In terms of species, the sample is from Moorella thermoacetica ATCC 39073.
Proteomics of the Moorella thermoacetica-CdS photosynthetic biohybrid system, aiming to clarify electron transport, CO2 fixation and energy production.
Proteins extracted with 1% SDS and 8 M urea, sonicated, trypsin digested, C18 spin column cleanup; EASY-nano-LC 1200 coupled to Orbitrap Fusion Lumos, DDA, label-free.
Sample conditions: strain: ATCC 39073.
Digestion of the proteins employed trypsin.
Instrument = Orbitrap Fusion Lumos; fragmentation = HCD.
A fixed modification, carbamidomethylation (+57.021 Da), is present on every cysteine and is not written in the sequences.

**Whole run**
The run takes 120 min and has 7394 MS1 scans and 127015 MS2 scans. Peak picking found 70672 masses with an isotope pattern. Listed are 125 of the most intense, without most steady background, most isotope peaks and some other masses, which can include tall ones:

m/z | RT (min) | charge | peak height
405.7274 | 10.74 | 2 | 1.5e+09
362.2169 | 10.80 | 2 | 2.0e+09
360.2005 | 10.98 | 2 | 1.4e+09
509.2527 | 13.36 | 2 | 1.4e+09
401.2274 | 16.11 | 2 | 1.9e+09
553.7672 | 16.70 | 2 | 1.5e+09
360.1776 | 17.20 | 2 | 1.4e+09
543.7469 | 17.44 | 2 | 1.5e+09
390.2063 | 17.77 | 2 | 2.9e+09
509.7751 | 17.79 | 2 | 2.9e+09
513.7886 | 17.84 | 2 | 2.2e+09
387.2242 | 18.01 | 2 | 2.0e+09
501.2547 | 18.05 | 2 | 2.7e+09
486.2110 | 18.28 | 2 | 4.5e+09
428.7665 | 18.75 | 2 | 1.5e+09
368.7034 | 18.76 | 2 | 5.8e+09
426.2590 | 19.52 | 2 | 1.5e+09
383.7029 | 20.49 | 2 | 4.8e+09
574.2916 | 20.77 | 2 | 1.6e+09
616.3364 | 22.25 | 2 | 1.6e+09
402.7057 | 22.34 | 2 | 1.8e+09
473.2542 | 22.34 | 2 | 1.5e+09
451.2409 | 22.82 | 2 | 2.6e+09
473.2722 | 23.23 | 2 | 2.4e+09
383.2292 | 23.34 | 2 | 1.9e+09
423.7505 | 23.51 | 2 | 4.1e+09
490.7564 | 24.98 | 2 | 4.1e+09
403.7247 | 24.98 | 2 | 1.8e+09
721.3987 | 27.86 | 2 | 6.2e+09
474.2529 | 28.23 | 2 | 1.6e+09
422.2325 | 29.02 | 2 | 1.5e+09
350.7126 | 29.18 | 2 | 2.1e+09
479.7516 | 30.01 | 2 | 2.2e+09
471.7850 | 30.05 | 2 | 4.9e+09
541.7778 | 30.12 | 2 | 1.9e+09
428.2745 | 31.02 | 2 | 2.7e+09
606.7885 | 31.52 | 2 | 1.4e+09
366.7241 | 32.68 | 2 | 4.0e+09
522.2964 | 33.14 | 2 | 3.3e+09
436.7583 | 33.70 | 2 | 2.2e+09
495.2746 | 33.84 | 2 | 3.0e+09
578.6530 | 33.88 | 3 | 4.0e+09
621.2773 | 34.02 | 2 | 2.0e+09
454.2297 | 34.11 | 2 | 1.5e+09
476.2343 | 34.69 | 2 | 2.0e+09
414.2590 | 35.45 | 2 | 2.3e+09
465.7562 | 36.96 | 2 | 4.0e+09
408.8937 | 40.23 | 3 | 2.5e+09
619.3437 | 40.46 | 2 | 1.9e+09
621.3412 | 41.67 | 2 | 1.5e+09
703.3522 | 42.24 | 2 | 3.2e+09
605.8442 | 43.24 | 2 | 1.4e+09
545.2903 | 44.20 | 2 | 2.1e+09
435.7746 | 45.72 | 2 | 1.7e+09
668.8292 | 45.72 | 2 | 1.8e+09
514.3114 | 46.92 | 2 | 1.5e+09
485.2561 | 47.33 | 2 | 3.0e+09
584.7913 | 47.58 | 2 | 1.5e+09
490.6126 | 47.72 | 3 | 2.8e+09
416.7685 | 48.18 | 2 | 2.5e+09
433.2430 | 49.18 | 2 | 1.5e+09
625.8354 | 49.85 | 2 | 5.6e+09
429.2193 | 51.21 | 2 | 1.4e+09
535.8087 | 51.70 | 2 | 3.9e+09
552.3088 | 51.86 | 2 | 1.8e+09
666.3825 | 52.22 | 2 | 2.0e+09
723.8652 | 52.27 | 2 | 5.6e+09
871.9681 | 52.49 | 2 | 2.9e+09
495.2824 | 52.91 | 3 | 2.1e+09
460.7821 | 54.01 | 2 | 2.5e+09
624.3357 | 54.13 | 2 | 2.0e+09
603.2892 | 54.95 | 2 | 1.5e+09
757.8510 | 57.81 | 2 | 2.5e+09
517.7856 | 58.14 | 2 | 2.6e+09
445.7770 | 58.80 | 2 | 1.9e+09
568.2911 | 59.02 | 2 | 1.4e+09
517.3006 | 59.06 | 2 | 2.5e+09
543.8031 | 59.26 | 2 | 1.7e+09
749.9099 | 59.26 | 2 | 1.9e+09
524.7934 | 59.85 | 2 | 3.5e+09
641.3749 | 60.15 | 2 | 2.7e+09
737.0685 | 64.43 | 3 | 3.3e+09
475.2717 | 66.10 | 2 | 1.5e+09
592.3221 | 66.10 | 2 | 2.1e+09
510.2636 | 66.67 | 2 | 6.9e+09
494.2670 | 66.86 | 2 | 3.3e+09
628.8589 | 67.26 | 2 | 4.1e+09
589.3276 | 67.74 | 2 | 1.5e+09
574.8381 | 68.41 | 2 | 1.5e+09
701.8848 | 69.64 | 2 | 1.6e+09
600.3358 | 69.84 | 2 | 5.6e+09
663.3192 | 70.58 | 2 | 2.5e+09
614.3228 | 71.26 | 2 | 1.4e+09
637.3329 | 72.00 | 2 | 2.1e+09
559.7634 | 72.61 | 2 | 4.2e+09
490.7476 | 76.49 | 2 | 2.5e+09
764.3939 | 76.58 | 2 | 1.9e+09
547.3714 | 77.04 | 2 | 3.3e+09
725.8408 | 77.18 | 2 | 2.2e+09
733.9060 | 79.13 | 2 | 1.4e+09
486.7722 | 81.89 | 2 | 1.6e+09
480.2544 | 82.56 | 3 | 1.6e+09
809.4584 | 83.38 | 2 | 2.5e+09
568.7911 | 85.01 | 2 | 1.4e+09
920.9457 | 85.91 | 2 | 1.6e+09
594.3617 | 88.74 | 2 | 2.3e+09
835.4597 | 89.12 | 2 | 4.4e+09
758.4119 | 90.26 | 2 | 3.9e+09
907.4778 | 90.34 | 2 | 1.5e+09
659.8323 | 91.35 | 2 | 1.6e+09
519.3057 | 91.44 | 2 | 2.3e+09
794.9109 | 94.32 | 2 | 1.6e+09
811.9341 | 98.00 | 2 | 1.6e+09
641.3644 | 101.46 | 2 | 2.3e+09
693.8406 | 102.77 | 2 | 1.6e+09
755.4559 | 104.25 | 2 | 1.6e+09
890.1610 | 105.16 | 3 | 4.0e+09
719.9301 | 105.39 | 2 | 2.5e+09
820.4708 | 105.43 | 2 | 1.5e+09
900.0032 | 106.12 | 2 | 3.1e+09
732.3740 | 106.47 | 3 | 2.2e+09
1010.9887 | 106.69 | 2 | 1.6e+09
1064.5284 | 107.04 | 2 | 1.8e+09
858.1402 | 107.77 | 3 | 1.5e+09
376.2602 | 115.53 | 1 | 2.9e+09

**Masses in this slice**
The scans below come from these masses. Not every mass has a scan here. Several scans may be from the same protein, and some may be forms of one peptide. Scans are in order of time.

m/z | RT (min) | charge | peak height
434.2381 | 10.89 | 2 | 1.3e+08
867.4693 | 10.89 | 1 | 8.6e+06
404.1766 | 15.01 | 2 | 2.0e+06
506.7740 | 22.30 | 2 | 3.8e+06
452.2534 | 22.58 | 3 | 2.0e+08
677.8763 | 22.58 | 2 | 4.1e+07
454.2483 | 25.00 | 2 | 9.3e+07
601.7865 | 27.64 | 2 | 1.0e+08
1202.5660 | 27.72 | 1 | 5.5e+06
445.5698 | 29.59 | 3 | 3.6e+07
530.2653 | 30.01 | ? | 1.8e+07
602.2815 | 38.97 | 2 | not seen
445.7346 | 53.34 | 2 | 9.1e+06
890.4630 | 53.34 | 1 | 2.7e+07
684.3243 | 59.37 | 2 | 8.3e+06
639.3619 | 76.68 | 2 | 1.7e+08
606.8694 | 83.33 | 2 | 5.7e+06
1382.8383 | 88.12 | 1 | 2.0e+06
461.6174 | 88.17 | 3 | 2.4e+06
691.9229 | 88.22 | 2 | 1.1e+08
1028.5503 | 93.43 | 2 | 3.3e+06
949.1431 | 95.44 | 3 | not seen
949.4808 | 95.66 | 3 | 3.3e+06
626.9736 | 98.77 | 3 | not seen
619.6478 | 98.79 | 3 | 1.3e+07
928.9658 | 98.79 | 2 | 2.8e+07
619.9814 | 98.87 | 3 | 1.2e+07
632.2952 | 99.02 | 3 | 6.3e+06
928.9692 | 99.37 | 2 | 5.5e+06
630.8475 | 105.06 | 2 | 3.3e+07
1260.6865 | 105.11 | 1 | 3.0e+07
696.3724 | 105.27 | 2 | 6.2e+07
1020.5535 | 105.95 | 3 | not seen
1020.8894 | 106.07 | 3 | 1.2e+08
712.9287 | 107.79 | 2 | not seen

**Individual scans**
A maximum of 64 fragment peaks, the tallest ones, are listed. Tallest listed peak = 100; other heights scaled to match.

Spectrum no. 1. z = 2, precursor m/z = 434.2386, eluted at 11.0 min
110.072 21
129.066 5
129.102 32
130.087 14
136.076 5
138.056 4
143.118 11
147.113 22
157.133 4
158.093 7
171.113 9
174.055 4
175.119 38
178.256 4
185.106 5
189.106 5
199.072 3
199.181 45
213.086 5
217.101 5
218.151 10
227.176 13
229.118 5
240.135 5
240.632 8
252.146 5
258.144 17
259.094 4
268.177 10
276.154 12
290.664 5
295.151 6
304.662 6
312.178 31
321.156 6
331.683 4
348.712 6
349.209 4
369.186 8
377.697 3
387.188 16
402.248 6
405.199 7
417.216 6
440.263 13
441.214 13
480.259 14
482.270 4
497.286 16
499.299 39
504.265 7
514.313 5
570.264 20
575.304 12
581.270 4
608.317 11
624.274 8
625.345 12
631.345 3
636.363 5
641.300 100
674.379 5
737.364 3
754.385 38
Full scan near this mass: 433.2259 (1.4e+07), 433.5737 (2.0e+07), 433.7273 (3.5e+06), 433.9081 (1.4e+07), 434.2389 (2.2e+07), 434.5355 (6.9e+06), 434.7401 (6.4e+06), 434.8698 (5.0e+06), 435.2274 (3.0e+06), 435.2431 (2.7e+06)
Fragment ions: imm. H 110.072 | y1-NH3 158.093 | y1 175.119 | a2 199.181 | b2 227.176 | int. EE 259.094 | y2-NH3 295.151 | y2 312.178 | y5 2+ 321.156 | y6-NH3 2+ 369.186 | y6 2+ 377.697 | y4 570.264 | y5-NH3 624.274 | y5 641.300 | y6-NH3 737.364 | y6 754.385
Interpretation: ILAEEHR
Estimated probability: 99%
Could also be: nothing close
From: Phosphoribosylglycinamide formyltransferase (purN, Q2RGU8)
Probably mixed in: KRPDQVAVEEK (3+), giving y1 147.113 | y2 276.154 | y3 405.199 | b4 497.286 | y4 504.265 | y5 575.304 | b5 625.345

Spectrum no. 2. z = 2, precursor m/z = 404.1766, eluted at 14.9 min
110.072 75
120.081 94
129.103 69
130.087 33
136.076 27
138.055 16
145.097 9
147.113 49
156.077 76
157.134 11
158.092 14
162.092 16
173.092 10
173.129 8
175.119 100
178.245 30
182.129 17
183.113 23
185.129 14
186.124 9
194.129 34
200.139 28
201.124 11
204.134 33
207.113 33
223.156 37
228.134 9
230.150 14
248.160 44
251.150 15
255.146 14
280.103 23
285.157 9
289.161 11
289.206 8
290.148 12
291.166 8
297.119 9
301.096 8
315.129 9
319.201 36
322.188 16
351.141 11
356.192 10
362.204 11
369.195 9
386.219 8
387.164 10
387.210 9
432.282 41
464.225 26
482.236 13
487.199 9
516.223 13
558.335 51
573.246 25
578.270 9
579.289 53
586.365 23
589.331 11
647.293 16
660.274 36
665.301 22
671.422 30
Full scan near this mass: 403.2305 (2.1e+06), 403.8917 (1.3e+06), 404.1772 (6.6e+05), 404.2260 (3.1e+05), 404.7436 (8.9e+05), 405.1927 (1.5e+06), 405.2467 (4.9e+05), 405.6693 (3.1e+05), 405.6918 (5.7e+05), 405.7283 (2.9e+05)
Fragment ions: imm. H 110.072 | imm. F 120.081 | y1 156.077 | a2 207.113 | y2 255.146 | y3 356.192 | y4 516.223 | y5 573.246 | y6 660.274
Interpretation: FSGCTVH
Estimated probability: 90%
Could also be: nothing close
From: Phosphoribosylglycinamide formyltransferase (purN, Q2RGU8)

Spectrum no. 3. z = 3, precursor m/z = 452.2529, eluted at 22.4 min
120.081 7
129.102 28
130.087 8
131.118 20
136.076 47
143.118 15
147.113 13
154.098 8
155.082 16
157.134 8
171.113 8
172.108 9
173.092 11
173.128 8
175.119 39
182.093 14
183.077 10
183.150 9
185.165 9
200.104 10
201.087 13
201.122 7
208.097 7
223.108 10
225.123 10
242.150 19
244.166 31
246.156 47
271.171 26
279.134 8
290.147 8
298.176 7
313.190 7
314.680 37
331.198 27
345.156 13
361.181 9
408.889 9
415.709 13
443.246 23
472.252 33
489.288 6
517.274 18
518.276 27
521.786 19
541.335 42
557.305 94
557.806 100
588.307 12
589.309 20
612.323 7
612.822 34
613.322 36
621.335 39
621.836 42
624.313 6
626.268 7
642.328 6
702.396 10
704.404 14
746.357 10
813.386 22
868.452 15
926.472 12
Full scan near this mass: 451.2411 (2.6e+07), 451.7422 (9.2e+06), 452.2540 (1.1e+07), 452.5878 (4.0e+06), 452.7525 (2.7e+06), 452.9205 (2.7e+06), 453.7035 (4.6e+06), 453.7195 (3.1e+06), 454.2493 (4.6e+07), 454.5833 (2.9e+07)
Fragment ions: y1 175.119 | b2-NH3 225.123 | b2 242.150 | y2 246.156 | b3 313.190 | y5 2+ 314.680 | y7 2+ 415.709 | y4 472.252 | y9 2+ 521.786 | y10 2+ 557.305 | y10 2+ 13C 557.806 | y11-H2O 2+ 612.323 | y11-NH3 2+ 612.822 | y11-NH3 2+ 13C 613.322 | y11 2+ 621.335 | y11 2+ 13C 621.836 | y7-NH3 813.386 | y8-NH3 926.472
Interpretation: IQAVISDRPEAR
Estimated probability: 99%
Could also be: nothing close
From: Phosphoribosylglycinamide formyltransferase (purN, Q2RGU8)

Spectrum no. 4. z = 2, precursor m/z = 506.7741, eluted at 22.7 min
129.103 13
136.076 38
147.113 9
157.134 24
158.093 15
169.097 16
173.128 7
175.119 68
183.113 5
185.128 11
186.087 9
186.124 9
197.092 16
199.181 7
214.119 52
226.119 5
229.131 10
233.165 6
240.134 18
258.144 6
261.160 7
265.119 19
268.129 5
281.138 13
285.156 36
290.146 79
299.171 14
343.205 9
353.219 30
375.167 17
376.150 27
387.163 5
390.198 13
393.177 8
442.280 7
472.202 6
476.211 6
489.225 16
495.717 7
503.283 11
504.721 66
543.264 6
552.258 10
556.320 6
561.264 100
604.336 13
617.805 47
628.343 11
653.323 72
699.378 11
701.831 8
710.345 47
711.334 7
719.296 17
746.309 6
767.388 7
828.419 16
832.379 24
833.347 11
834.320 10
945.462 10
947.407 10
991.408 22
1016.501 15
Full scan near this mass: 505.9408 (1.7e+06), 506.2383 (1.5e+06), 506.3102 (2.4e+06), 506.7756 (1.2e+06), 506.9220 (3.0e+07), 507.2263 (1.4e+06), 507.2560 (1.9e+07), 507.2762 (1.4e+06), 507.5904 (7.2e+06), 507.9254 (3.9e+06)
Fragment ions: a2 157.134 | y1-NH3 158.093 | y1 175.119 | b2 185.128 | y2-NH3 229.131 | y3 343.205 | y4 442.280 | y6 628.343 | y7 699.378 | b8 767.388 | y8 828.419
Interpretation: AIEAGEVPAR
Estimated probability: 99%
Could also be: nothing close
From: Phosphoribosylglycinamide formyltransferase (purN, Q2RGU8)

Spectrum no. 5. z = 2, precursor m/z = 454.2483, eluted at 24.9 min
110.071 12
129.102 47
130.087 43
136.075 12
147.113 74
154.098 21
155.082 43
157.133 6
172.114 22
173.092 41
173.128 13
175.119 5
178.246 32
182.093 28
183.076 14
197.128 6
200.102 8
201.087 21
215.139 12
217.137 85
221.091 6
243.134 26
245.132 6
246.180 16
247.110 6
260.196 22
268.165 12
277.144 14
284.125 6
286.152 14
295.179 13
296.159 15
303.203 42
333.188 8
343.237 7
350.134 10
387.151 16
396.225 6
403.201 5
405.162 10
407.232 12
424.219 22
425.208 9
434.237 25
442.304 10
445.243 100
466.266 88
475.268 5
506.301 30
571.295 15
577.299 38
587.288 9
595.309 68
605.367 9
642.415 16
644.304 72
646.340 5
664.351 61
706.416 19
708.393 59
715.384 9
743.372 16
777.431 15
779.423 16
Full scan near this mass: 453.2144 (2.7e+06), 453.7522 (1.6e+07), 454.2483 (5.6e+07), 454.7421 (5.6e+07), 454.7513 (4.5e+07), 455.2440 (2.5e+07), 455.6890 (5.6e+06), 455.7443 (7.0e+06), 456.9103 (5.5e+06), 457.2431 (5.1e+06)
Fragment ions: y1-H2O 129.102 | y1-NH3 130.087 | imm. Y 136.075 | y1 147.113 | b2-H2O 182.093 | b2-NH3 183.076 | b2 200.102 | int. LE-CO 215.139 | int. YG 221.091 | int. LE 243.134 | y2 246.180 | b3-H2O 295.179 | b3-NH3 296.159 | y3 303.203 | int. EYG 350.134 | b4-H2O 424.219 | b4-NH3 425.208 | precursor-H2O 2+ 445.243 | y4 466.266 | y5-H2O 577.299 | b5-H2O 587.288 | y5 595.309 | b6-H2O 644.304 | y6 708.393 | b7-H2O 743.372 | y7 779.423
Interpretation: QALEYGVK
Estimated probability: 99%
Could also be: nothing close
From: Phosphoribosylglycinamide formyltransferase (purN, Q2RGU8)

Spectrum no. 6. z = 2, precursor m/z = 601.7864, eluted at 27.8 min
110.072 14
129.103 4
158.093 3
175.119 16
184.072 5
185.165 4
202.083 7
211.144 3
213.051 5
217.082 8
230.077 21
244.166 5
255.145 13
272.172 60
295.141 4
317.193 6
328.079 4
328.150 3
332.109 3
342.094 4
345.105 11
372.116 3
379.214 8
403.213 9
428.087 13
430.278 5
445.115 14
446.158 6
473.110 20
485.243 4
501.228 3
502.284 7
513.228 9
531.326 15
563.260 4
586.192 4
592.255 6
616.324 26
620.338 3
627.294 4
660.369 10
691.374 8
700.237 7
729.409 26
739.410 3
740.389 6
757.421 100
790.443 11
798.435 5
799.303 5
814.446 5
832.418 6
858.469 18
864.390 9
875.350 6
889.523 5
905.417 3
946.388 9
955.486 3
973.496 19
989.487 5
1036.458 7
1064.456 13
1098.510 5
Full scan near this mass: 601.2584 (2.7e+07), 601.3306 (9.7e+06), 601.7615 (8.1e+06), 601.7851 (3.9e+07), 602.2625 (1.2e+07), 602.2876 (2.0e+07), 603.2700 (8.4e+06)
Fragment ions: y1-NH3 158.093 | y1 175.119 | a2 202.083 | b2-NH3 213.051 | int. DT 217.082 | b2 230.077 | y3 317.193 | b3-NH3 328.079 | int. TPE 328.150 | int. DDT 332.109 | b3 345.105 | y7 2+ 379.214 | y4 430.278 | y5 531.326 | y6 660.369 | y7-H2O 739.410 | y7-NH3 740.389 | y7 757.421 | y8 858.469 | y9-H2O 955.486 | y9 973.496
Interpretation: NDDTPETLAAR
Estimated probability: 99%
Could also be: nothing close
From: Phosphoribosylglycinamide formyltransferase (purN, Q2RGU8)

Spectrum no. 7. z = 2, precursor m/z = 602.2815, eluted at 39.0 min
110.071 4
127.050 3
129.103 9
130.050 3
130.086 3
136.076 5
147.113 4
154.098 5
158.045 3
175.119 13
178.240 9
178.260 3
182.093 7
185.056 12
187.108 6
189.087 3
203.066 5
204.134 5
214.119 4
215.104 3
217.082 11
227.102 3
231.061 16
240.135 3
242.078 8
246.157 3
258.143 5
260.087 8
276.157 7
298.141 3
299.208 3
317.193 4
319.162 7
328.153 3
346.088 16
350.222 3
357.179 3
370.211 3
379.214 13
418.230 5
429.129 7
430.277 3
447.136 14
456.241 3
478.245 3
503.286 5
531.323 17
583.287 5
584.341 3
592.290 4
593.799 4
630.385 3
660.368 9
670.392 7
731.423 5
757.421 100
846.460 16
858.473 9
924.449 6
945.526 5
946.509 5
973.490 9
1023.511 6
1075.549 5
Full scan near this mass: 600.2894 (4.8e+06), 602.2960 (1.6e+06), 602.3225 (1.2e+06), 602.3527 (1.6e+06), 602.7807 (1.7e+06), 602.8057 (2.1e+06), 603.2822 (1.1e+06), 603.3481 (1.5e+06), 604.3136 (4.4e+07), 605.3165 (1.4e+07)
Compared with scan 6, this peptide measures about 0.99 Da heavier. Recurring here: that scan's y3, y4, y5, y6, y7, y7 2+, y8 and y9. Moved by the same mass: scan 6's b2 to 231.061, b3 to 346.088.
Fragment ions: y1 175.119 | int. DT-CO 189.087 | a2 203.066 | int. DT 217.082 | int. PE 227.102 | b2 231.061 | y2 246.157 | y3 317.193 | int. TPE 328.153 | b3 346.088 | y7-H2O 2+ 370.211 | y7 2+ 379.214 | b4-H2O 429.129 | y4 430.277 | b4 447.136 | y9-H2O 2+ 478.245 | y5 531.323 | y6 660.368 | y7 757.421 | y8 858.473 | y9 973.490
Interpretation: N[Deamidated]DDTPETLAAR
Estimated probability: 98%
Could also be: nothing close
From: Phosphoribosylglycinamide formyltransferase (purN, Q2RGU8)

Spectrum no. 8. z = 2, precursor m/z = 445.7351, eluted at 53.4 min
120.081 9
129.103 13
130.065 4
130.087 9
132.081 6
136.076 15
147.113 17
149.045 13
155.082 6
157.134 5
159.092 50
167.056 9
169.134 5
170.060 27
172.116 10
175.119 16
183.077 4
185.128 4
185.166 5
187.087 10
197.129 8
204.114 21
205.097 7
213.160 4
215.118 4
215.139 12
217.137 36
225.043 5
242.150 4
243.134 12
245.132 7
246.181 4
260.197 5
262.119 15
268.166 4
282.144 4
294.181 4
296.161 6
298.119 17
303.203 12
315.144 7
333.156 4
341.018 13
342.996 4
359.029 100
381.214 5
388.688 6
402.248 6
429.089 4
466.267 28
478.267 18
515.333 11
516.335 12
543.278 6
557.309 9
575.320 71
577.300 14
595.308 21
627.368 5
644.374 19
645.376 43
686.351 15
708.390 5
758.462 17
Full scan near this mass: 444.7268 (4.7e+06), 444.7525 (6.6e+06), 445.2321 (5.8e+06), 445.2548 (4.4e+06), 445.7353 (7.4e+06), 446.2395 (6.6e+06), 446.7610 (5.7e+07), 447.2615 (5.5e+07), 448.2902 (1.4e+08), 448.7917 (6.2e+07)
Compared with scan 5, this peptide measures about 17.03 Da lighter. The peaks in common include scan 5's y1, y2, y3, y4, y5 and y6. Moved by the same mass: that scan's b2 to 183.077.
Fragment ions: y1-H2O 129.103 | y1-NH3 130.087 | imm. Y 136.076 | y1 147.113 | a2 155.082 | b2 183.077 | y2 246.181 | a3 268.166 | b3 296.161 | y3 303.203 | y7-H2O 2+ 381.214 | y4 466.267 | y5-H2O 577.300 | y5 595.308 | y6 708.390
Interpretation: [Gln->pyro-Glu]-QALEYGVK
Estimated probability: 95%
Could also be: nothing close
From: Phosphoribosylglycinamide formyltransferase (purN, Q2RGU8)

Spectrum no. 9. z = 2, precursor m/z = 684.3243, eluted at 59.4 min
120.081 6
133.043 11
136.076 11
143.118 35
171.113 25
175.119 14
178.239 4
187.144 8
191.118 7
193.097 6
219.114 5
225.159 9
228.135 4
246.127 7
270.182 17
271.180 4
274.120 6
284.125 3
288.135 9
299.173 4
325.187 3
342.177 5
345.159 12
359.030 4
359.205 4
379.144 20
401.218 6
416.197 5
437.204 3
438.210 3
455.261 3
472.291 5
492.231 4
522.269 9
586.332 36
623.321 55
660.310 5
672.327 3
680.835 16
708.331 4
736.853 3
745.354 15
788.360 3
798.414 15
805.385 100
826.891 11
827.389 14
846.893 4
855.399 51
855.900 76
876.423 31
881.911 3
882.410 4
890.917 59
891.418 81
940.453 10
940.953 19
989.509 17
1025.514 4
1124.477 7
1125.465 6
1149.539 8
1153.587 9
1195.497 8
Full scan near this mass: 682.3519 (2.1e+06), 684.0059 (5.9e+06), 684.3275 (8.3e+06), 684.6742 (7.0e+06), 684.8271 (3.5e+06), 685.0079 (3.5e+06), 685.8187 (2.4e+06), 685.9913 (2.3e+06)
Fragment ions: imm. F 120.081 | imm. C(cam) 133.043 | imm. Y 136.076 | y1 175.119 | a2 191.118 | b2 219.114 | int. PGE 284.125 | y3-NH3 342.177 | int. CLA 345.159 | y3 359.205 | b3 379.144 | b4 492.231 | y4 522.269 | b6 660.310 | y6 708.331 | y7-NH3 788.360 | y7 805.385 | y8 876.423 | y9 989.509 | y10 1149.539
Interpretation: AFCLAPGEYPSR
Estimated probability: 99%
Could also be: nothing close
From: Phosphoribosylglycinamide formyltransferase (purN, Q2RGU8)
Probably mixed in: GLVAGYEDGSFRPDNPVTR (3+), giving b2 171.113 | b3 270.182 | y4 472.291 | y5 586.332 | y7 798.414

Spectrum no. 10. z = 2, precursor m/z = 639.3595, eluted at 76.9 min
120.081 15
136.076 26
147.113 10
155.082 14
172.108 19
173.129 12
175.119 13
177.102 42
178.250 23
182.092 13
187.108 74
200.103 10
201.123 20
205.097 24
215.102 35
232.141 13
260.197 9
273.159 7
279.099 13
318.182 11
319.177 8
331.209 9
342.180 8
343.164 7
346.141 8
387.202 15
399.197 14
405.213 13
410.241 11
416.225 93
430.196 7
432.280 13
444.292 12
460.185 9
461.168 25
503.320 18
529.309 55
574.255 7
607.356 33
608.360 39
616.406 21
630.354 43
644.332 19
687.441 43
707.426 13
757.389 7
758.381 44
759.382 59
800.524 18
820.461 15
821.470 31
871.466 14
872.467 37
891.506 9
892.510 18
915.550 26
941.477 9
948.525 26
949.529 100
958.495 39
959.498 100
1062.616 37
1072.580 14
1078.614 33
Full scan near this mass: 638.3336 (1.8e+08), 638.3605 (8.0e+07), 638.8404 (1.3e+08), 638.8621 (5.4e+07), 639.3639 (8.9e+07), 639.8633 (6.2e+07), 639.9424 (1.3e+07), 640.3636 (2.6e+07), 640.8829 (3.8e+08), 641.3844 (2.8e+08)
Fragment ions: imm. Y 136.076 | y1 147.113 | a2 172.108 | b2-H2O 182.092 | b2 200.103 | y2 260.197 | b3-NH3 346.141 | y4 432.280 | b4-H2O 460.185 | b4-NH3 461.168 | y5 503.320 | b5-NH3 574.255 | y6 616.406 | precursor-H2O 2+ 630.354 | y7 687.441 | b7-H2O 757.389 | y8 800.524 | y9 915.550 | y10 1078.614
Interpretation: QAYDLALATALK
Estimated probability: 99%
Could also be: nothing close
From: Phosphoribosylglycinamide formyltransferase (purN, Q2RGU8)
Probably mixed in: GFISLNDIPSGR (2+), giving y1 175.119 | b2 205.097 | y2 232.141 | b3 318.182 | b4 405.213 | y4 416.225 | y5 529.309 | y6 644.332 | y7 758.381 | y8 871.466 | y9 958.495

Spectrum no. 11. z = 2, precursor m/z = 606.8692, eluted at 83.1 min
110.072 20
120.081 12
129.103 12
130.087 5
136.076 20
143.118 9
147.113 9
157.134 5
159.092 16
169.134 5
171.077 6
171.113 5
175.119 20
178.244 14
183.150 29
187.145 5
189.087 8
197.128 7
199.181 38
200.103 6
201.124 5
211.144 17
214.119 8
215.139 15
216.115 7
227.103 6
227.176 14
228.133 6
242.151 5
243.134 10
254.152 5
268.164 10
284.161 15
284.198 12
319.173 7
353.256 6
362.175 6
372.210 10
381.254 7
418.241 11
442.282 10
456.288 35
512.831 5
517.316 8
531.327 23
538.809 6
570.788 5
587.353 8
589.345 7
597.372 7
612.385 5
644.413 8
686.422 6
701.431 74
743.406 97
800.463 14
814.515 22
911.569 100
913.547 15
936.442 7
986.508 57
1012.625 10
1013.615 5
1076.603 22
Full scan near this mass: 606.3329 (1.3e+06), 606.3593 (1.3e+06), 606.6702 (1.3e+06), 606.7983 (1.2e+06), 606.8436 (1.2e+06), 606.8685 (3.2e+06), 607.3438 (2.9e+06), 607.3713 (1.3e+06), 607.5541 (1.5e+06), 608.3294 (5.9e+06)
Fragment ions: b2-H2O 171.077 | y1 175.119 | b2 189.087 | int. PIG 268.164 | b3-H2O 284.161 | int. IGI 284.198 | y3 319.173 | int. LPIG 381.254 | y4 418.241 | y9 2+ 456.288 | y10 2+ 512.831 | y5 531.327 | y6 644.413 | y7 701.431 | y8 814.515 | y9 911.569
Interpretation: STLPIGILVSGR
Estimated probability: 99%
Could also be: nothing close
From: Phosphoribosylglycinamide formyltransferase (purN, Q2RGU8)

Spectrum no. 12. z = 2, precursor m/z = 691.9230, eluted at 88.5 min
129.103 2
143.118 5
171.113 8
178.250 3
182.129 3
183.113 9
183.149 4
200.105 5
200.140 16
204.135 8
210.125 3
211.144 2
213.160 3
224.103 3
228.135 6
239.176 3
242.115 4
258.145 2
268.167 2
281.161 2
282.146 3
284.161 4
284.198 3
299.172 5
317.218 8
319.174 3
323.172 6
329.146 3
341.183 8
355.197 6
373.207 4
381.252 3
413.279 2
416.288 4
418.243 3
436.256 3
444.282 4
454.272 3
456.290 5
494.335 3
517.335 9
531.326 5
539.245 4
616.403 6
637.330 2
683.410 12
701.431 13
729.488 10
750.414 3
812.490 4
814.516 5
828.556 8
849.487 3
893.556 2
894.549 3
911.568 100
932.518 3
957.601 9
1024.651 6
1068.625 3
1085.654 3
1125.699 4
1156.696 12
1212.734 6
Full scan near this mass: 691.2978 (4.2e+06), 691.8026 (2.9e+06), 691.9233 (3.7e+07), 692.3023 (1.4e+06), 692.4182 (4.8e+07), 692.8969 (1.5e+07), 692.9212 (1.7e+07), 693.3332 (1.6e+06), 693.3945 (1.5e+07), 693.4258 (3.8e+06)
Against scan 11, this peptide measures about 170.11 Da heavier. Shared peaks include that scan's y3, y4, y5, y7, y8, y9 and y9 2+.
Fragment ions: a2 143.118 | b2 171.113 | int. LP-CO 183.149 | int. LP 211.144 | int. LV 213.160 | b3 258.145 | int. PIG 268.167 | int. IGI 284.198 | y3 319.174 | b4-H2O 341.183 | int. ASTL 373.207 | int. LPIG 381.252 | int. ILVS 413.279 | y4 418.243 | b5-H2O 454.272 | y9 2+ 456.290 | int. PIGIL 494.335 | y5 531.326 | precursor-NH3 2+ 683.410 | y7 701.431 | y8 814.516 | y9-H2O 893.556 | y9-NH3 894.549 | y9 911.568 | y10 1024.651 | y11 1125.699 | y12 1212.734
Interpretation: VASTLPIGILVSGR
Estimated probability: 99%
Could also be: nothing close
From: Phosphoribosylglycinamide formyltransferase (purN, Q2RGU8)
Probably mixed in: QVAQEVLVTVLGK (2+), giving y2 204.135 | b2 228.135 | b3 299.172 | y3 317.218 | y4 416.288 | y5 517.335 | y6 616.403 | y7 729.488 | y8 828.556 | y9 957.601 | y10 1085.654 | y11 1156.696

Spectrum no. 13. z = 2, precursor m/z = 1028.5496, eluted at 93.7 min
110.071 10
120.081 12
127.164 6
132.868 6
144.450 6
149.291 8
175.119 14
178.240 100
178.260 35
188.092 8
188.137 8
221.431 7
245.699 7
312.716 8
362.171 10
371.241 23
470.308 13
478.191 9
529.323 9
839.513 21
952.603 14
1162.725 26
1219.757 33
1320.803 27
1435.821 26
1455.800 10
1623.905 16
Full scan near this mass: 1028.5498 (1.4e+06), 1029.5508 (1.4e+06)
Fragment ions: imm. F 120.081 | y1 175.119 | b3 362.171 | y3 371.241 | y4 470.308 | y8 839.513 | y9 952.603 | y11 1162.725 | y12 1219.757 | y13 1320.803 | y14 1435.821 | y16 1623.905
Interpretation: FVDAGMDTGPIIAQAVVPVR
Estimated probability: 99%
Could also be: nothing close
From: Phosphoribosylglycinamide formyltransferase (purN, Q2RGU8)

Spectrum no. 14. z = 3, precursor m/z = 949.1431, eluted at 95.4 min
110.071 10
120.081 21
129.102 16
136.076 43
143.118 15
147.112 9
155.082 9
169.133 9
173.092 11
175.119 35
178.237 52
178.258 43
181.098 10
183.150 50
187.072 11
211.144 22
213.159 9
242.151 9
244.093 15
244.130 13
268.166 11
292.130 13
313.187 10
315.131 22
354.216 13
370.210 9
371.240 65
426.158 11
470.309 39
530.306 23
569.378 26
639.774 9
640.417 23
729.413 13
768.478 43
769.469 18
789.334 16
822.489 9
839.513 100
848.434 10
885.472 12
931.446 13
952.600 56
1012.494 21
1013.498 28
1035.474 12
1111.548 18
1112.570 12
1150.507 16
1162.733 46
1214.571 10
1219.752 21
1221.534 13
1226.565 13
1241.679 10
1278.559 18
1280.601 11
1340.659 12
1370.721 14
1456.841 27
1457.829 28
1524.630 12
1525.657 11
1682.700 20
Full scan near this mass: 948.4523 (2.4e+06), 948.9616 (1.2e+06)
Fragment ions: imm. H 110.071 | imm. F 120.081 | int. GP 155.082 | y1 175.119 | int. PI-CO 183.150 | int. DA 187.072 | int. PI 211.144 | int. DAG 244.093 | int. GPI 268.166 | b3 292.130 | int. IAQ 313.187 | y3-NH3 354.216 | int. AQAV 370.210 | y3 371.240 | y4 470.309 | y5 569.378 | b12 2+ 639.774 | y6 640.417 | y7 768.478 | b7 789.334 | y8-NH3 822.489 | y8 839.513 | y9 952.600 | b9 1035.474 | b10 1150.507 | y11 1162.733 | y12 1219.752 | b11 1221.534 | b12 1278.559 | y26-NH3 2+ 1340.659 | b14 1524.630 | b16 1682.700
Interpretation: FSGCTVHFVDAGMDTGPIIAQAVVPVR with an M+1 precursor
Estimated probability: 99%
Could also be: nothing close
From: Phosphoribosylglycinamide formyltransferase (purN, Q2RGU8)

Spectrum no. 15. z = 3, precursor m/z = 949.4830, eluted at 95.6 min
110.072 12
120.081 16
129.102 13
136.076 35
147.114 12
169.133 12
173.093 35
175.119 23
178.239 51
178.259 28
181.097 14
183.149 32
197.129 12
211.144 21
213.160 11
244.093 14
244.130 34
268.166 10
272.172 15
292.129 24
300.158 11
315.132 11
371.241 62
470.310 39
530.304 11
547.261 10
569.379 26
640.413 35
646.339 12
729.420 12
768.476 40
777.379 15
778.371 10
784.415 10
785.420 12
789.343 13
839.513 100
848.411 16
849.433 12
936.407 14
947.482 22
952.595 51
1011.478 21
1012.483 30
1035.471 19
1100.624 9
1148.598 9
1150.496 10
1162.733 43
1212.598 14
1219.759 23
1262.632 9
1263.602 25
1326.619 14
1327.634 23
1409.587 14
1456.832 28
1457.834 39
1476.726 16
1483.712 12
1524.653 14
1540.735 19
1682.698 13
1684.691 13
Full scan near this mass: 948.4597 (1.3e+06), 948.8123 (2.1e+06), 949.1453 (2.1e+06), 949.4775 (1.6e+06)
Fragment ions: imm. H 110.072 | imm. F 120.081 | int. VP-CO 169.133 | y1 175.119 | int. PI-CO 183.149 | int. VP 197.129 | int. PI 211.144 | int. DAG 244.093 | int. GPI 268.166 | b3 292.129 | y3 371.241 | y4 470.310 | y5 569.379 | y6 640.413 | y7 768.476 | b7 789.343 | y8 839.513 | b8 936.407 | y9 952.595 | b9 1035.471 | b10 1150.496 | y11 1162.733 | y12 1219.759 | b13 1409.587 | b16 1682.698
Interpretation: FSGCTVHFVDAGMDTGPIIAQAVVPVR with an M+2 precursor
Estimated probability: 99%
Could also be: nothing close
From: Phosphoribosylglycinamide formyltransferase (purN, Q2RGU8)

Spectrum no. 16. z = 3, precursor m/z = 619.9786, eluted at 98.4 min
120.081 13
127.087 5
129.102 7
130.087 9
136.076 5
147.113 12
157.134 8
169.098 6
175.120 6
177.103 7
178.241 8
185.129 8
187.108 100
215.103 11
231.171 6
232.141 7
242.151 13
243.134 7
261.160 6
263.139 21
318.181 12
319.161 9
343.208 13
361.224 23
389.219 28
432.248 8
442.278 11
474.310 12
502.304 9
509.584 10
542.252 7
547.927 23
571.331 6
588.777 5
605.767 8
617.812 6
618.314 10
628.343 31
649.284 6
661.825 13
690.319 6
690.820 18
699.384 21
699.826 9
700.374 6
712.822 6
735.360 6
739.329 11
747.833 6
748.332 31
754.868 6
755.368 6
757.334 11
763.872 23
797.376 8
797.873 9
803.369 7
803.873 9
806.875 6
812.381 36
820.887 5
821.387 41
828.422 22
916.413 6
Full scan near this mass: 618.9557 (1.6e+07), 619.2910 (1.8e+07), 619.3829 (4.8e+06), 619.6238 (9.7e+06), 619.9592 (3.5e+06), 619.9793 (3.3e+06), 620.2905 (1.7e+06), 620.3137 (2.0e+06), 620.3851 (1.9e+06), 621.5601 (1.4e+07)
Fragment ions: y1 175.120 | y3 343.208 | y4 442.278 | y5 571.331 | y6 628.343 | y7 699.384 | y8 828.422 | b10 916.413
Interpretation: GSNMEAIAAAIEAGEVPAR with an M+1 precursor
Estimated probability: 90%
Could also be: nothing close
From: Phosphoribosylglycinamide formyltransferase (purN, Q2RGU8)

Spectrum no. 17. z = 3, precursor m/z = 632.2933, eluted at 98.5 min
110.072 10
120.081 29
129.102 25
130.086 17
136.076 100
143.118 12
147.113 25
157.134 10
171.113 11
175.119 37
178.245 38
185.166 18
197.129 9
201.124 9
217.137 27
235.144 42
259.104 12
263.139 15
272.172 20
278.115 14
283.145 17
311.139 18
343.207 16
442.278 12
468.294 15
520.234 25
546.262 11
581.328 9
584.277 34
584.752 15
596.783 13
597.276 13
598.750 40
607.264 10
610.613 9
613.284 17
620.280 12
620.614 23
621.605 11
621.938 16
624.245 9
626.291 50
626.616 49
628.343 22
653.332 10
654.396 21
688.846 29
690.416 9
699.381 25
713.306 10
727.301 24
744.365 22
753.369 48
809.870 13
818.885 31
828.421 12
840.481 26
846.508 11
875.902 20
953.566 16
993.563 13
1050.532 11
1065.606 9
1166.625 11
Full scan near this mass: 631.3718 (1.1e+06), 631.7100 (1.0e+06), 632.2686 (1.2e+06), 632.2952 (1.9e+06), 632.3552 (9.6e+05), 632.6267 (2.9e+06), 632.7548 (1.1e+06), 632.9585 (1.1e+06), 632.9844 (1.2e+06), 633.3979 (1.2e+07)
Against scan 4, the neutral mass is about 882.32 Da heavier. Shared peaks include that scan's y1, y3, y4, y6 and y7.
Fragment ions: y1 175.119 | b3 259.104 | y3 343.207 | y4 442.278 | y16 3+ 546.262 | y17 3+ 584.277 | y12 2+ 596.783 | y18 3+ 613.284 | precursor-H2O 3+ 626.291 | precursor-NH3 3+ 626.616 | y6 628.343 | y13 2+ 653.332 | y14 2+ 688.846 | y7 699.381 | y15-H2O 2+ 744.365 | y15 2+ 753.369 | y16 2+ 818.885
Interpretation: GSNMEAIAAAIEAGEVPAR with a calcium ion in place of two protons (+37.947 Da); the site is not settled
Estimated probability: 90%
Could also be: nothing close
From: Phosphoribosylglycinamide formyltransferase (purN, Q2RGU8)

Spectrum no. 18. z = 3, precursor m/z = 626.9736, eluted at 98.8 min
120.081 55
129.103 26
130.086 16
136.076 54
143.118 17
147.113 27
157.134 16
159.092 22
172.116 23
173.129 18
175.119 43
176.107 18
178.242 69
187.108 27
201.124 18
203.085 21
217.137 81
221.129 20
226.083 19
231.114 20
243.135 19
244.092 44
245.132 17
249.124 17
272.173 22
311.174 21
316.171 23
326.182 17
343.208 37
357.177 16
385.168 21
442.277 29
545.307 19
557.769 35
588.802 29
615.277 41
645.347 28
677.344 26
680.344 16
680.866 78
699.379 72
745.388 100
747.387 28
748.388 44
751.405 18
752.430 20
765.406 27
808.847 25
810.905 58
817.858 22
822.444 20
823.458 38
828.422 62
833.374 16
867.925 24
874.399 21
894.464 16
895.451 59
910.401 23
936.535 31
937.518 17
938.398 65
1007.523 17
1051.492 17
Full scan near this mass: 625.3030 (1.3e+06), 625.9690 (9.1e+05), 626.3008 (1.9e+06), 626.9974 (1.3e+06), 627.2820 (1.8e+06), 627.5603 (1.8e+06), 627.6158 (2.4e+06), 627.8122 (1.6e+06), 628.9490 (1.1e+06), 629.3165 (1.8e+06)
Fragment ions: no assignments
Interpretation: no reliable match

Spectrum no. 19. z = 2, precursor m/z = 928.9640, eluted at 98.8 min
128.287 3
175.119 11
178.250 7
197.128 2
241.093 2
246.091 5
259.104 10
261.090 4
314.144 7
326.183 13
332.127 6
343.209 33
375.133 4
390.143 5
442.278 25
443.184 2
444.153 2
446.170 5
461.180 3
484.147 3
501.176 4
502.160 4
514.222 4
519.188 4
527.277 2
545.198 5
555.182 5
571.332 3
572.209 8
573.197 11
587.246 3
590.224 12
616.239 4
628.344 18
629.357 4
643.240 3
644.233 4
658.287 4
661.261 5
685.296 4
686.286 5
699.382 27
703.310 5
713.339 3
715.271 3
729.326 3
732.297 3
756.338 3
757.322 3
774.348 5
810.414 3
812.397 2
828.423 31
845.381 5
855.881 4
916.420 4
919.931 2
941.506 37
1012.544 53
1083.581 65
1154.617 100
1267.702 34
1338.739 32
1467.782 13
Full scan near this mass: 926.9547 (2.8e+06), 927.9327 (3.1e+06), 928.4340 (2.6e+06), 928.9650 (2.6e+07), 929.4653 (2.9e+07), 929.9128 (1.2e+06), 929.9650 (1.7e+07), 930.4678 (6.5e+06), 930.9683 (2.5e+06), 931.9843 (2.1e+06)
Against scan 17, this peptide measures about 37.94 Da lighter. Shared peaks include that scan's b3, y1, y3, y4, y6 and y7.
Fragment ions: y1 175.119 | int. VP 197.128 | b3-H2O 241.093 | int. NM 246.091 | b3 259.104 | int. ME 261.090 | y3-NH3 326.183 | int. MEA 332.127 | y3 343.209 | int. NME 375.133 | b4 390.143 | y4 442.278 | int. NMEA 446.170 | b5-H2O 501.176 | b5-NH3 502.160 | b5 519.188 | b6-H2O 572.209 | b6-NH3 573.197 | b6 590.224 | y6 628.344 | b7-H2O 685.296 | b7-NH3 686.286 | y7 699.382 | b7 703.310 | b8-H2O 756.338 | b8-NH3 757.322 | b8 774.348 | y8-H2O 810.414 | y8 828.423 | b9 845.381 | b10 916.420 | y9 941.506 | y10 1012.544 | y11 1083.581 | y12 1154.617 | y13 1267.702 | y14 1338.739 | y15 1467.782
Interpretation: GSNMEAIAAAIEAGEVPAR
Estimated probability: 99%
Could also be: nothing close
From: Phosphoribosylglycinamide formyltransferase (purN, Q2RGU8)

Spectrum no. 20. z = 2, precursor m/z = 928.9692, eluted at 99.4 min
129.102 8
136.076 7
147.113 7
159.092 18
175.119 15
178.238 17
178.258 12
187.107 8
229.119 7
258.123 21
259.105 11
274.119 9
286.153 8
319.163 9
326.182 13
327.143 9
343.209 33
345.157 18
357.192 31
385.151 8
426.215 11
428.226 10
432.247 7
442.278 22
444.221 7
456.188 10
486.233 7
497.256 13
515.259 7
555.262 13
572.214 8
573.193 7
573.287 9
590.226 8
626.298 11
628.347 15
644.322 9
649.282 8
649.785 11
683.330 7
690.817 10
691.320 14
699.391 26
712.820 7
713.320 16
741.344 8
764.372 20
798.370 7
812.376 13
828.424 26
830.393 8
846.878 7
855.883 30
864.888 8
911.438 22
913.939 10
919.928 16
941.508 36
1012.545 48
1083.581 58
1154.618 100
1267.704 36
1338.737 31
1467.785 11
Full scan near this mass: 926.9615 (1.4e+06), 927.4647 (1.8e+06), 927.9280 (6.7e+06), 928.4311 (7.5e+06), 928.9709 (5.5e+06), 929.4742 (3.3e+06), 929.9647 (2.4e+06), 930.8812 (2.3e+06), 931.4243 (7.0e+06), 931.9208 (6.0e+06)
The same precursor as scan 19. Shared peaks include scan 19's y8, y9, y10, y11, y12, y13, y14 and y15.
Fragment ions: y1 175.119 | int. EV 229.119 | b3 259.105 | y3-NH3 326.182 | y3 343.209 | y4 442.278 | b6-H2O 572.214 | b6-NH3 573.193 | b6 590.226 | y6 628.347 | y8 828.424 | y9 941.508 | y10 1012.545 | y11 1083.581 | y12 1154.618 | y13 1267.704 | y14 1338.737 | y15 1467.785
Interpretation: GSNMEAIAAAIEAGEVPAR
Estimated probability: 90%
Could also be: nothing close
From: Phosphoribosylglycinamide formyltransferase (purN, Q2RGU8)

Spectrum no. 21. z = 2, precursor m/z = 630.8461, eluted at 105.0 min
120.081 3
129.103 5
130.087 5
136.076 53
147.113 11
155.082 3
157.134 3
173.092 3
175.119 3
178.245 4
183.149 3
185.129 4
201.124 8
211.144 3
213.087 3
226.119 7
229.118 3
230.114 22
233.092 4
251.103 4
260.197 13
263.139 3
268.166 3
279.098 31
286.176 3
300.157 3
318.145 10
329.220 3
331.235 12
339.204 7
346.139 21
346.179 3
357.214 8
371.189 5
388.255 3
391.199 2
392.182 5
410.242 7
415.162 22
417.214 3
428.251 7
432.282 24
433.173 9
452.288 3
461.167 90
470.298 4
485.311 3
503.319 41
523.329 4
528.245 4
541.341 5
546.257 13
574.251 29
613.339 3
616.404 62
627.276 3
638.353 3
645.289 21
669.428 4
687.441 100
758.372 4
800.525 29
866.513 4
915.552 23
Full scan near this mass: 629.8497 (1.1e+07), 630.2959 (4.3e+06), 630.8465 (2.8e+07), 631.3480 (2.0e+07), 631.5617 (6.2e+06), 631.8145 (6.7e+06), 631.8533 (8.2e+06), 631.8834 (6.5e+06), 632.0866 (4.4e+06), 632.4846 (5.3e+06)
Compared with scan 10, the neutral mass is about 17.03 Da lighter. Recurring here: scan 10's y1, y2, y4, y5, y6, y7, y8 and y9.
Fragment ions: y1-H2O 129.103 | y1-NH3 130.087 | imm. Y 136.076 | y1 147.113 | a2 155.082 | int. LA-CO 157.134 | int. AT 173.092 | int. LA 185.129 | int. DL-CO 201.124 | int. DL 229.118 | int. YD-CO 251.103 | y2 260.197 | int. LAT-H2O 268.166 | int. YD 279.098 | int. LAT 286.176 | int. DLA 300.157 | a3 318.145 | y3 331.235 | b3 346.139 | int. ALAT 357.214 | int. YDL 392.182 | y4 432.282 | a4 433.173 | b4 461.167 | y5-H2O 485.311 | y5 503.319 | a5 546.257 | b5 574.251 | y6 616.404 | b6-H2O 627.276 | b6 645.289 | y7-H2O 669.428 | y7 687.441 | b7 758.372 | y8 800.525 | y9 915.552
Interpretation: [Gln->pyro-Glu]-QAYDLALATALK
Estimated probability: 99%
Could also be: nothing close
From: Phosphoribosylglycinamide formyltransferase (purN, Q2RGU8)

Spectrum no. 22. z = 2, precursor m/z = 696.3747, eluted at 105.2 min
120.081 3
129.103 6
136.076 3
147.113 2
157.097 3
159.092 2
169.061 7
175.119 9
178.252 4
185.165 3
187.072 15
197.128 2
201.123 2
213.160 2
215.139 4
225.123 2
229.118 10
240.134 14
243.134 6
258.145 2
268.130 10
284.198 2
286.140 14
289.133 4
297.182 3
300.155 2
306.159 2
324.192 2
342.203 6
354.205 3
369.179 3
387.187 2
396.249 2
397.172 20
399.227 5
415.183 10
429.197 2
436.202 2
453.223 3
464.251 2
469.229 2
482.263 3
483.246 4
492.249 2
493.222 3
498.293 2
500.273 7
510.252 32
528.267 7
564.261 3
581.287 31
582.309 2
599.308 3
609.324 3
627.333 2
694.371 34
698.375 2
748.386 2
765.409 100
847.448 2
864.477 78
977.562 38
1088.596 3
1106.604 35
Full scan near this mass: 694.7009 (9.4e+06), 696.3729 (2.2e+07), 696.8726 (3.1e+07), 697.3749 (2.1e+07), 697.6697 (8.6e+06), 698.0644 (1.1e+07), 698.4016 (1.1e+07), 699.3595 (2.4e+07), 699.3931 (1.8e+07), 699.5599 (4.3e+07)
Fragment ions: imm. F 120.081 | int. GV-CO 129.103 | int. GV 157.097 | b2-H2O 169.061 | y1 175.119 | int. LV-CO 185.165 | b2 187.072 | int. VE-CO 201.123 | int. LV 213.160 | int. EL-CO 215.139 | int. EL-H2O 225.123 | int. VE 229.118 | int. EL 243.134 | a3 258.145 | b3-H2O 268.130 | int. LVA 284.198 | b3 286.140 | y2-NH3 289.133 | y2 306.159 | int. VEL-H2O 324.192 | int. VEL 342.203 | a4 387.187 | b4-H2O 397.172 | int. GVEL 399.227 | b4 415.183 | y3-NH3 436.202 | y4-NH3 493.222 | a5 500.273 | y4 510.252 | b5 528.267 | y5-NH3 564.261 | y5 581.287 | b6-H2O 609.324 | b6 627.333 | y6 694.371 | b7 698.375 | y7-NH3 748.386 | y7 765.409 | y8-NH3 847.448 | y8 864.477 | y9 977.562 | y10-H2O 1088.596 | y10 1106.604
Interpretation: EGVELVALAGFMR
Estimated probability: 99%
Could also be: nothing close
From: Phosphoribosylglycinamide formyltransferase (purN, Q2RGU8)

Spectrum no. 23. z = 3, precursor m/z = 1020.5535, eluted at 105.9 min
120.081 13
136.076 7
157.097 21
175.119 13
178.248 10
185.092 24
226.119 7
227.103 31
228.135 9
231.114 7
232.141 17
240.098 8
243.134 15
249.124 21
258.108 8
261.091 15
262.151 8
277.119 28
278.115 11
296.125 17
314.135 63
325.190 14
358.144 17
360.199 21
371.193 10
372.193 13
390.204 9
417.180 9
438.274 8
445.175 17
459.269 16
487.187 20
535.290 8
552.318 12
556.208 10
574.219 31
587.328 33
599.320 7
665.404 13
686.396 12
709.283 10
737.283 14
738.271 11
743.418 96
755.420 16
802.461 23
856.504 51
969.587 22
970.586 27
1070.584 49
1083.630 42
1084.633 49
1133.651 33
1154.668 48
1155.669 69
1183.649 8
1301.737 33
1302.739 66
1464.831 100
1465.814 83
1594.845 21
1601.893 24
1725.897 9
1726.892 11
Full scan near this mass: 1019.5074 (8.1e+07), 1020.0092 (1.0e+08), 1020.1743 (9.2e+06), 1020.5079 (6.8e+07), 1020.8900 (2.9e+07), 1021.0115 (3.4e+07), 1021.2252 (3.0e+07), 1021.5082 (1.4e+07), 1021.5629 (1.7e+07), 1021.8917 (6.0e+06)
Fragment ions: imm. F 120.081 | y1 175.119 | int. PGA 226.119 | int. GAV 228.135 | a2 249.124 | b2 277.119 | int. PGAV 325.190 | int. LEQ 371.193 | b3-H2O 372.193 | b3 390.204 | int. PGAVI 438.274 | int. PGAVIN 552.318 | y7 755.420 | y10 1070.584 | y22 2+ 1133.651 | y11 1183.649 | y14 1464.831 | y27 2+ 1465.814 | y15 1601.893
Interpretation: EFLEQFPGAVINIHPALLPAFPGLNAQR
Estimated probability: 90%
Could also be: nothing close
From: Phosphoribosylglycinamide formyltransferase (purN, Q2RGU8)
Probably mixed in: SPEMEYFANLIGVQVQGR (2+), giving b2 185.092 | y2 232.141 | b3 314.135 | y3 360.199 | b4 445.175 | y4 459.269 | b5 574.219 | y5 587.328 | y6 686.396 | b6 737.283 | y7 743.418 | y8 856.504 | y9 969.587 | y10 1083.630 | y11 1154.668 | y12 1301.737

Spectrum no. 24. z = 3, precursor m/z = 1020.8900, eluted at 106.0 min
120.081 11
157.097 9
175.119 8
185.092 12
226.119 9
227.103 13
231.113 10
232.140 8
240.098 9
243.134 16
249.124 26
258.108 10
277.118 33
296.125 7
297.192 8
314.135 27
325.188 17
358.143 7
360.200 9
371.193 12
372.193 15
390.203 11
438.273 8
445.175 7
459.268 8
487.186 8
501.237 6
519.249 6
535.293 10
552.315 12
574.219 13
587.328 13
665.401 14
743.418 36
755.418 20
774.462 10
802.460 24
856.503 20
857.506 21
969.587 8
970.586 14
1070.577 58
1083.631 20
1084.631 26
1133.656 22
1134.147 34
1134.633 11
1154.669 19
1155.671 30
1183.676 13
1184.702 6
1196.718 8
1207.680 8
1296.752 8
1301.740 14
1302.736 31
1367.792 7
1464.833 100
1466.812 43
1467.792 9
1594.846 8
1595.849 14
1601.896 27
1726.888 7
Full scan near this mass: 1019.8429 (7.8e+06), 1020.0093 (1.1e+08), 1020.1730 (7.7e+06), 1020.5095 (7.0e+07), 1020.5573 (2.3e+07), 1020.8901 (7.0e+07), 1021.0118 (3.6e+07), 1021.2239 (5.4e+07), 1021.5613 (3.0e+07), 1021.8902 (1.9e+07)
Fragment ions: imm. F 120.081 | y1 175.119 | int. PGA 226.119 | a2 249.124 | b2 277.118 | int. PGAV 325.188 | int. LEQ 371.193 | b3-H2O 372.193 | b3 390.203 | int. PGAVI 438.273 | b4-H2O 501.237 | b4 519.249 | int. PGAVIN 552.315 | y7 755.418 | y10 1070.577 | y22 2+ 1133.656 | y11 1183.676 | y12 1296.752 | y13 1367.792 | y14 1464.833 | b14 1595.849 | y15 1601.896
Interpretation: EFLEQFPGAVINIHPALLPAFPGLNAQR with an M+1 precursor
Estimated probability: 80%
Could also be: EFLEQFPGAVIN[Deamidated]IHPALLPAFPGLNAQR, probability 10%
From: Phosphoribosylglycinamide formyltransferase (purN, Q2RGU8)

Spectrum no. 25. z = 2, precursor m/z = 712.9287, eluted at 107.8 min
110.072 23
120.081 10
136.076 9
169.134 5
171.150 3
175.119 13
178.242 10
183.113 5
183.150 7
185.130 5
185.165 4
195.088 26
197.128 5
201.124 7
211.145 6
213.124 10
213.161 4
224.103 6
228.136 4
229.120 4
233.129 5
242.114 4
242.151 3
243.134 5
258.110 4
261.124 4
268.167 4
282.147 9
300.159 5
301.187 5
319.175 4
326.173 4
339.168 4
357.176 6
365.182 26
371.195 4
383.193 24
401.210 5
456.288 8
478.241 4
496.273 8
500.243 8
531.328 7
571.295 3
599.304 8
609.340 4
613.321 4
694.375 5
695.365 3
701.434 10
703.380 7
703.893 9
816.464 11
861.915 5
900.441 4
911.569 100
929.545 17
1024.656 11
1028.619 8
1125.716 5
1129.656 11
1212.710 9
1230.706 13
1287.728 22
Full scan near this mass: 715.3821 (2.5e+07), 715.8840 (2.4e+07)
Compared with scan 12, this peptide measures about 42.01 Da heavier. Shared peaks include scan 12's y3, y5, y7, y9, y9 2+, y10 and y11. Shifted by that mass: scan 12's b2 to 213.124, b3 to 300.159.
Fragment ions: y1 175.119 | a2 185.130 | b2 213.124 | int. PIG 268.167 | b3-H2O 282.147 | b3 300.159 | y3 319.175 | b4-H2O 383.193 | b4 401.210 | y9 2+ 456.288 | b5-H2O 496.273 | y5 531.328 | y7 701.434 | y9 911.569 | y10 1024.656 | y11 1125.716
Interpretation: [Acetyl]-VASTLPIGILVSGR
Estimated probability: 99%
Could also be: nothing close
From: Phosphoribosylglycinamide formyltransferase (purN, Q2RGU8)

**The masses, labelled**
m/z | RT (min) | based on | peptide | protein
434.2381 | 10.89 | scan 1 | ILAEEHR | purN
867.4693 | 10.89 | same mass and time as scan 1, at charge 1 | ILAEEHR | purN
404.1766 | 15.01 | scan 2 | FSGCTVH | purN
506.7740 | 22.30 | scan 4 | AIEAGEVPAR | purN
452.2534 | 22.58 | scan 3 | IQAVISDRPEAR | purN
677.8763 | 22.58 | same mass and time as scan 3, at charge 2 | IQAVISDRPEAR | purN
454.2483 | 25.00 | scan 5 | QALEYGVK | purN
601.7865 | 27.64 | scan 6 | NDDTPETLAAR | purN
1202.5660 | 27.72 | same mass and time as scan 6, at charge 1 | NDDTPETLAAR | purN
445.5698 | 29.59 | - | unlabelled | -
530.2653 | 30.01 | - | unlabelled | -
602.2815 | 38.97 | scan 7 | N[Deamidated]DDTPETLAAR | purN
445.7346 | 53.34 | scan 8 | [Gln->pyro-Glu]-QALEYGVK | purN
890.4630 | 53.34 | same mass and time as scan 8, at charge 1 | [Gln->pyro-Glu]-QALEYGVK | purN
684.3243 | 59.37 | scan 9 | AFCLAPGEYPSR | purN
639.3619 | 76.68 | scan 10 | QAYDLALATALK | purN
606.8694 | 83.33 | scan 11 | STLPIGILVSGR | purN
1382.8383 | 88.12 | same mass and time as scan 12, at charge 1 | VASTLPIGILVSGR | purN
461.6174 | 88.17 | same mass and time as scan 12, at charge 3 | VASTLPIGILVSGR | purN
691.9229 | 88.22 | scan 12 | VASTLPIGILVSGR | purN
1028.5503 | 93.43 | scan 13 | FVDAGMDTGPIIAQAVVPVR | purN
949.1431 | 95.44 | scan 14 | FSGCTVHFVDAGMDTGPIIAQAVVPVR with an M+1 precursor | purN
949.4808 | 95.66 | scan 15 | FSGCTVHFVDAGMDTGPIIAQAVVPVR with an M+2 precursor | purN
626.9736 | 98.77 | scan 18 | unlabelled | -
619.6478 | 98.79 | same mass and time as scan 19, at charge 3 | GSNMEAIAAAIEAGEVPAR | purN
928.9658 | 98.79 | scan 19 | GSNMEAIAAAIEAGEVPAR | purN
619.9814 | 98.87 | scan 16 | GSNMEAIAAAIEAGEVPAR with an M+1 precursor | purN
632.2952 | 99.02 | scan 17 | GSNMEAIAAAIEAGEVPAR and a calcium ion in place of two protons (+37.947 Da), position not fixed by the fragments | purN
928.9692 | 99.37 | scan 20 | GSNMEAIAAAIEAGEVPAR | purN
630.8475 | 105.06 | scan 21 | [Gln->pyro-Glu]-QAYDLALATALK | purN
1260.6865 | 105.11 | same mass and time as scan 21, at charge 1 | [Gln->pyro-Glu]-QAYDLALATALK | purN
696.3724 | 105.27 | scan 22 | EGVELVALAGFMR | purN
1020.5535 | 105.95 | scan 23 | EFLEQFPGAVINIHPALLPAFPGLNAQR | purN
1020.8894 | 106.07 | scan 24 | EFLEQFPGAVINIHPALLPAFPGLNAQR with an M+1 precursor (uncertain) | purN
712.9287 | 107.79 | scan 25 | [Acetyl]-VASTLPIGILVSGR | purN

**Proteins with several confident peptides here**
- Scans 1, 2, 3, 4, 5, 6, 7, 8, 9, 10, 11, 12, 13, 14, 15, 16, 17, 19, 20, 21, 22, 23, 24 and 25: 15 peptides of Phosphoribosylglycinamide formyltransferase (purN, Q2RGU8). These scans cover residues 2-46, 58-81, 83-95 and 100-180 of its 205 residues.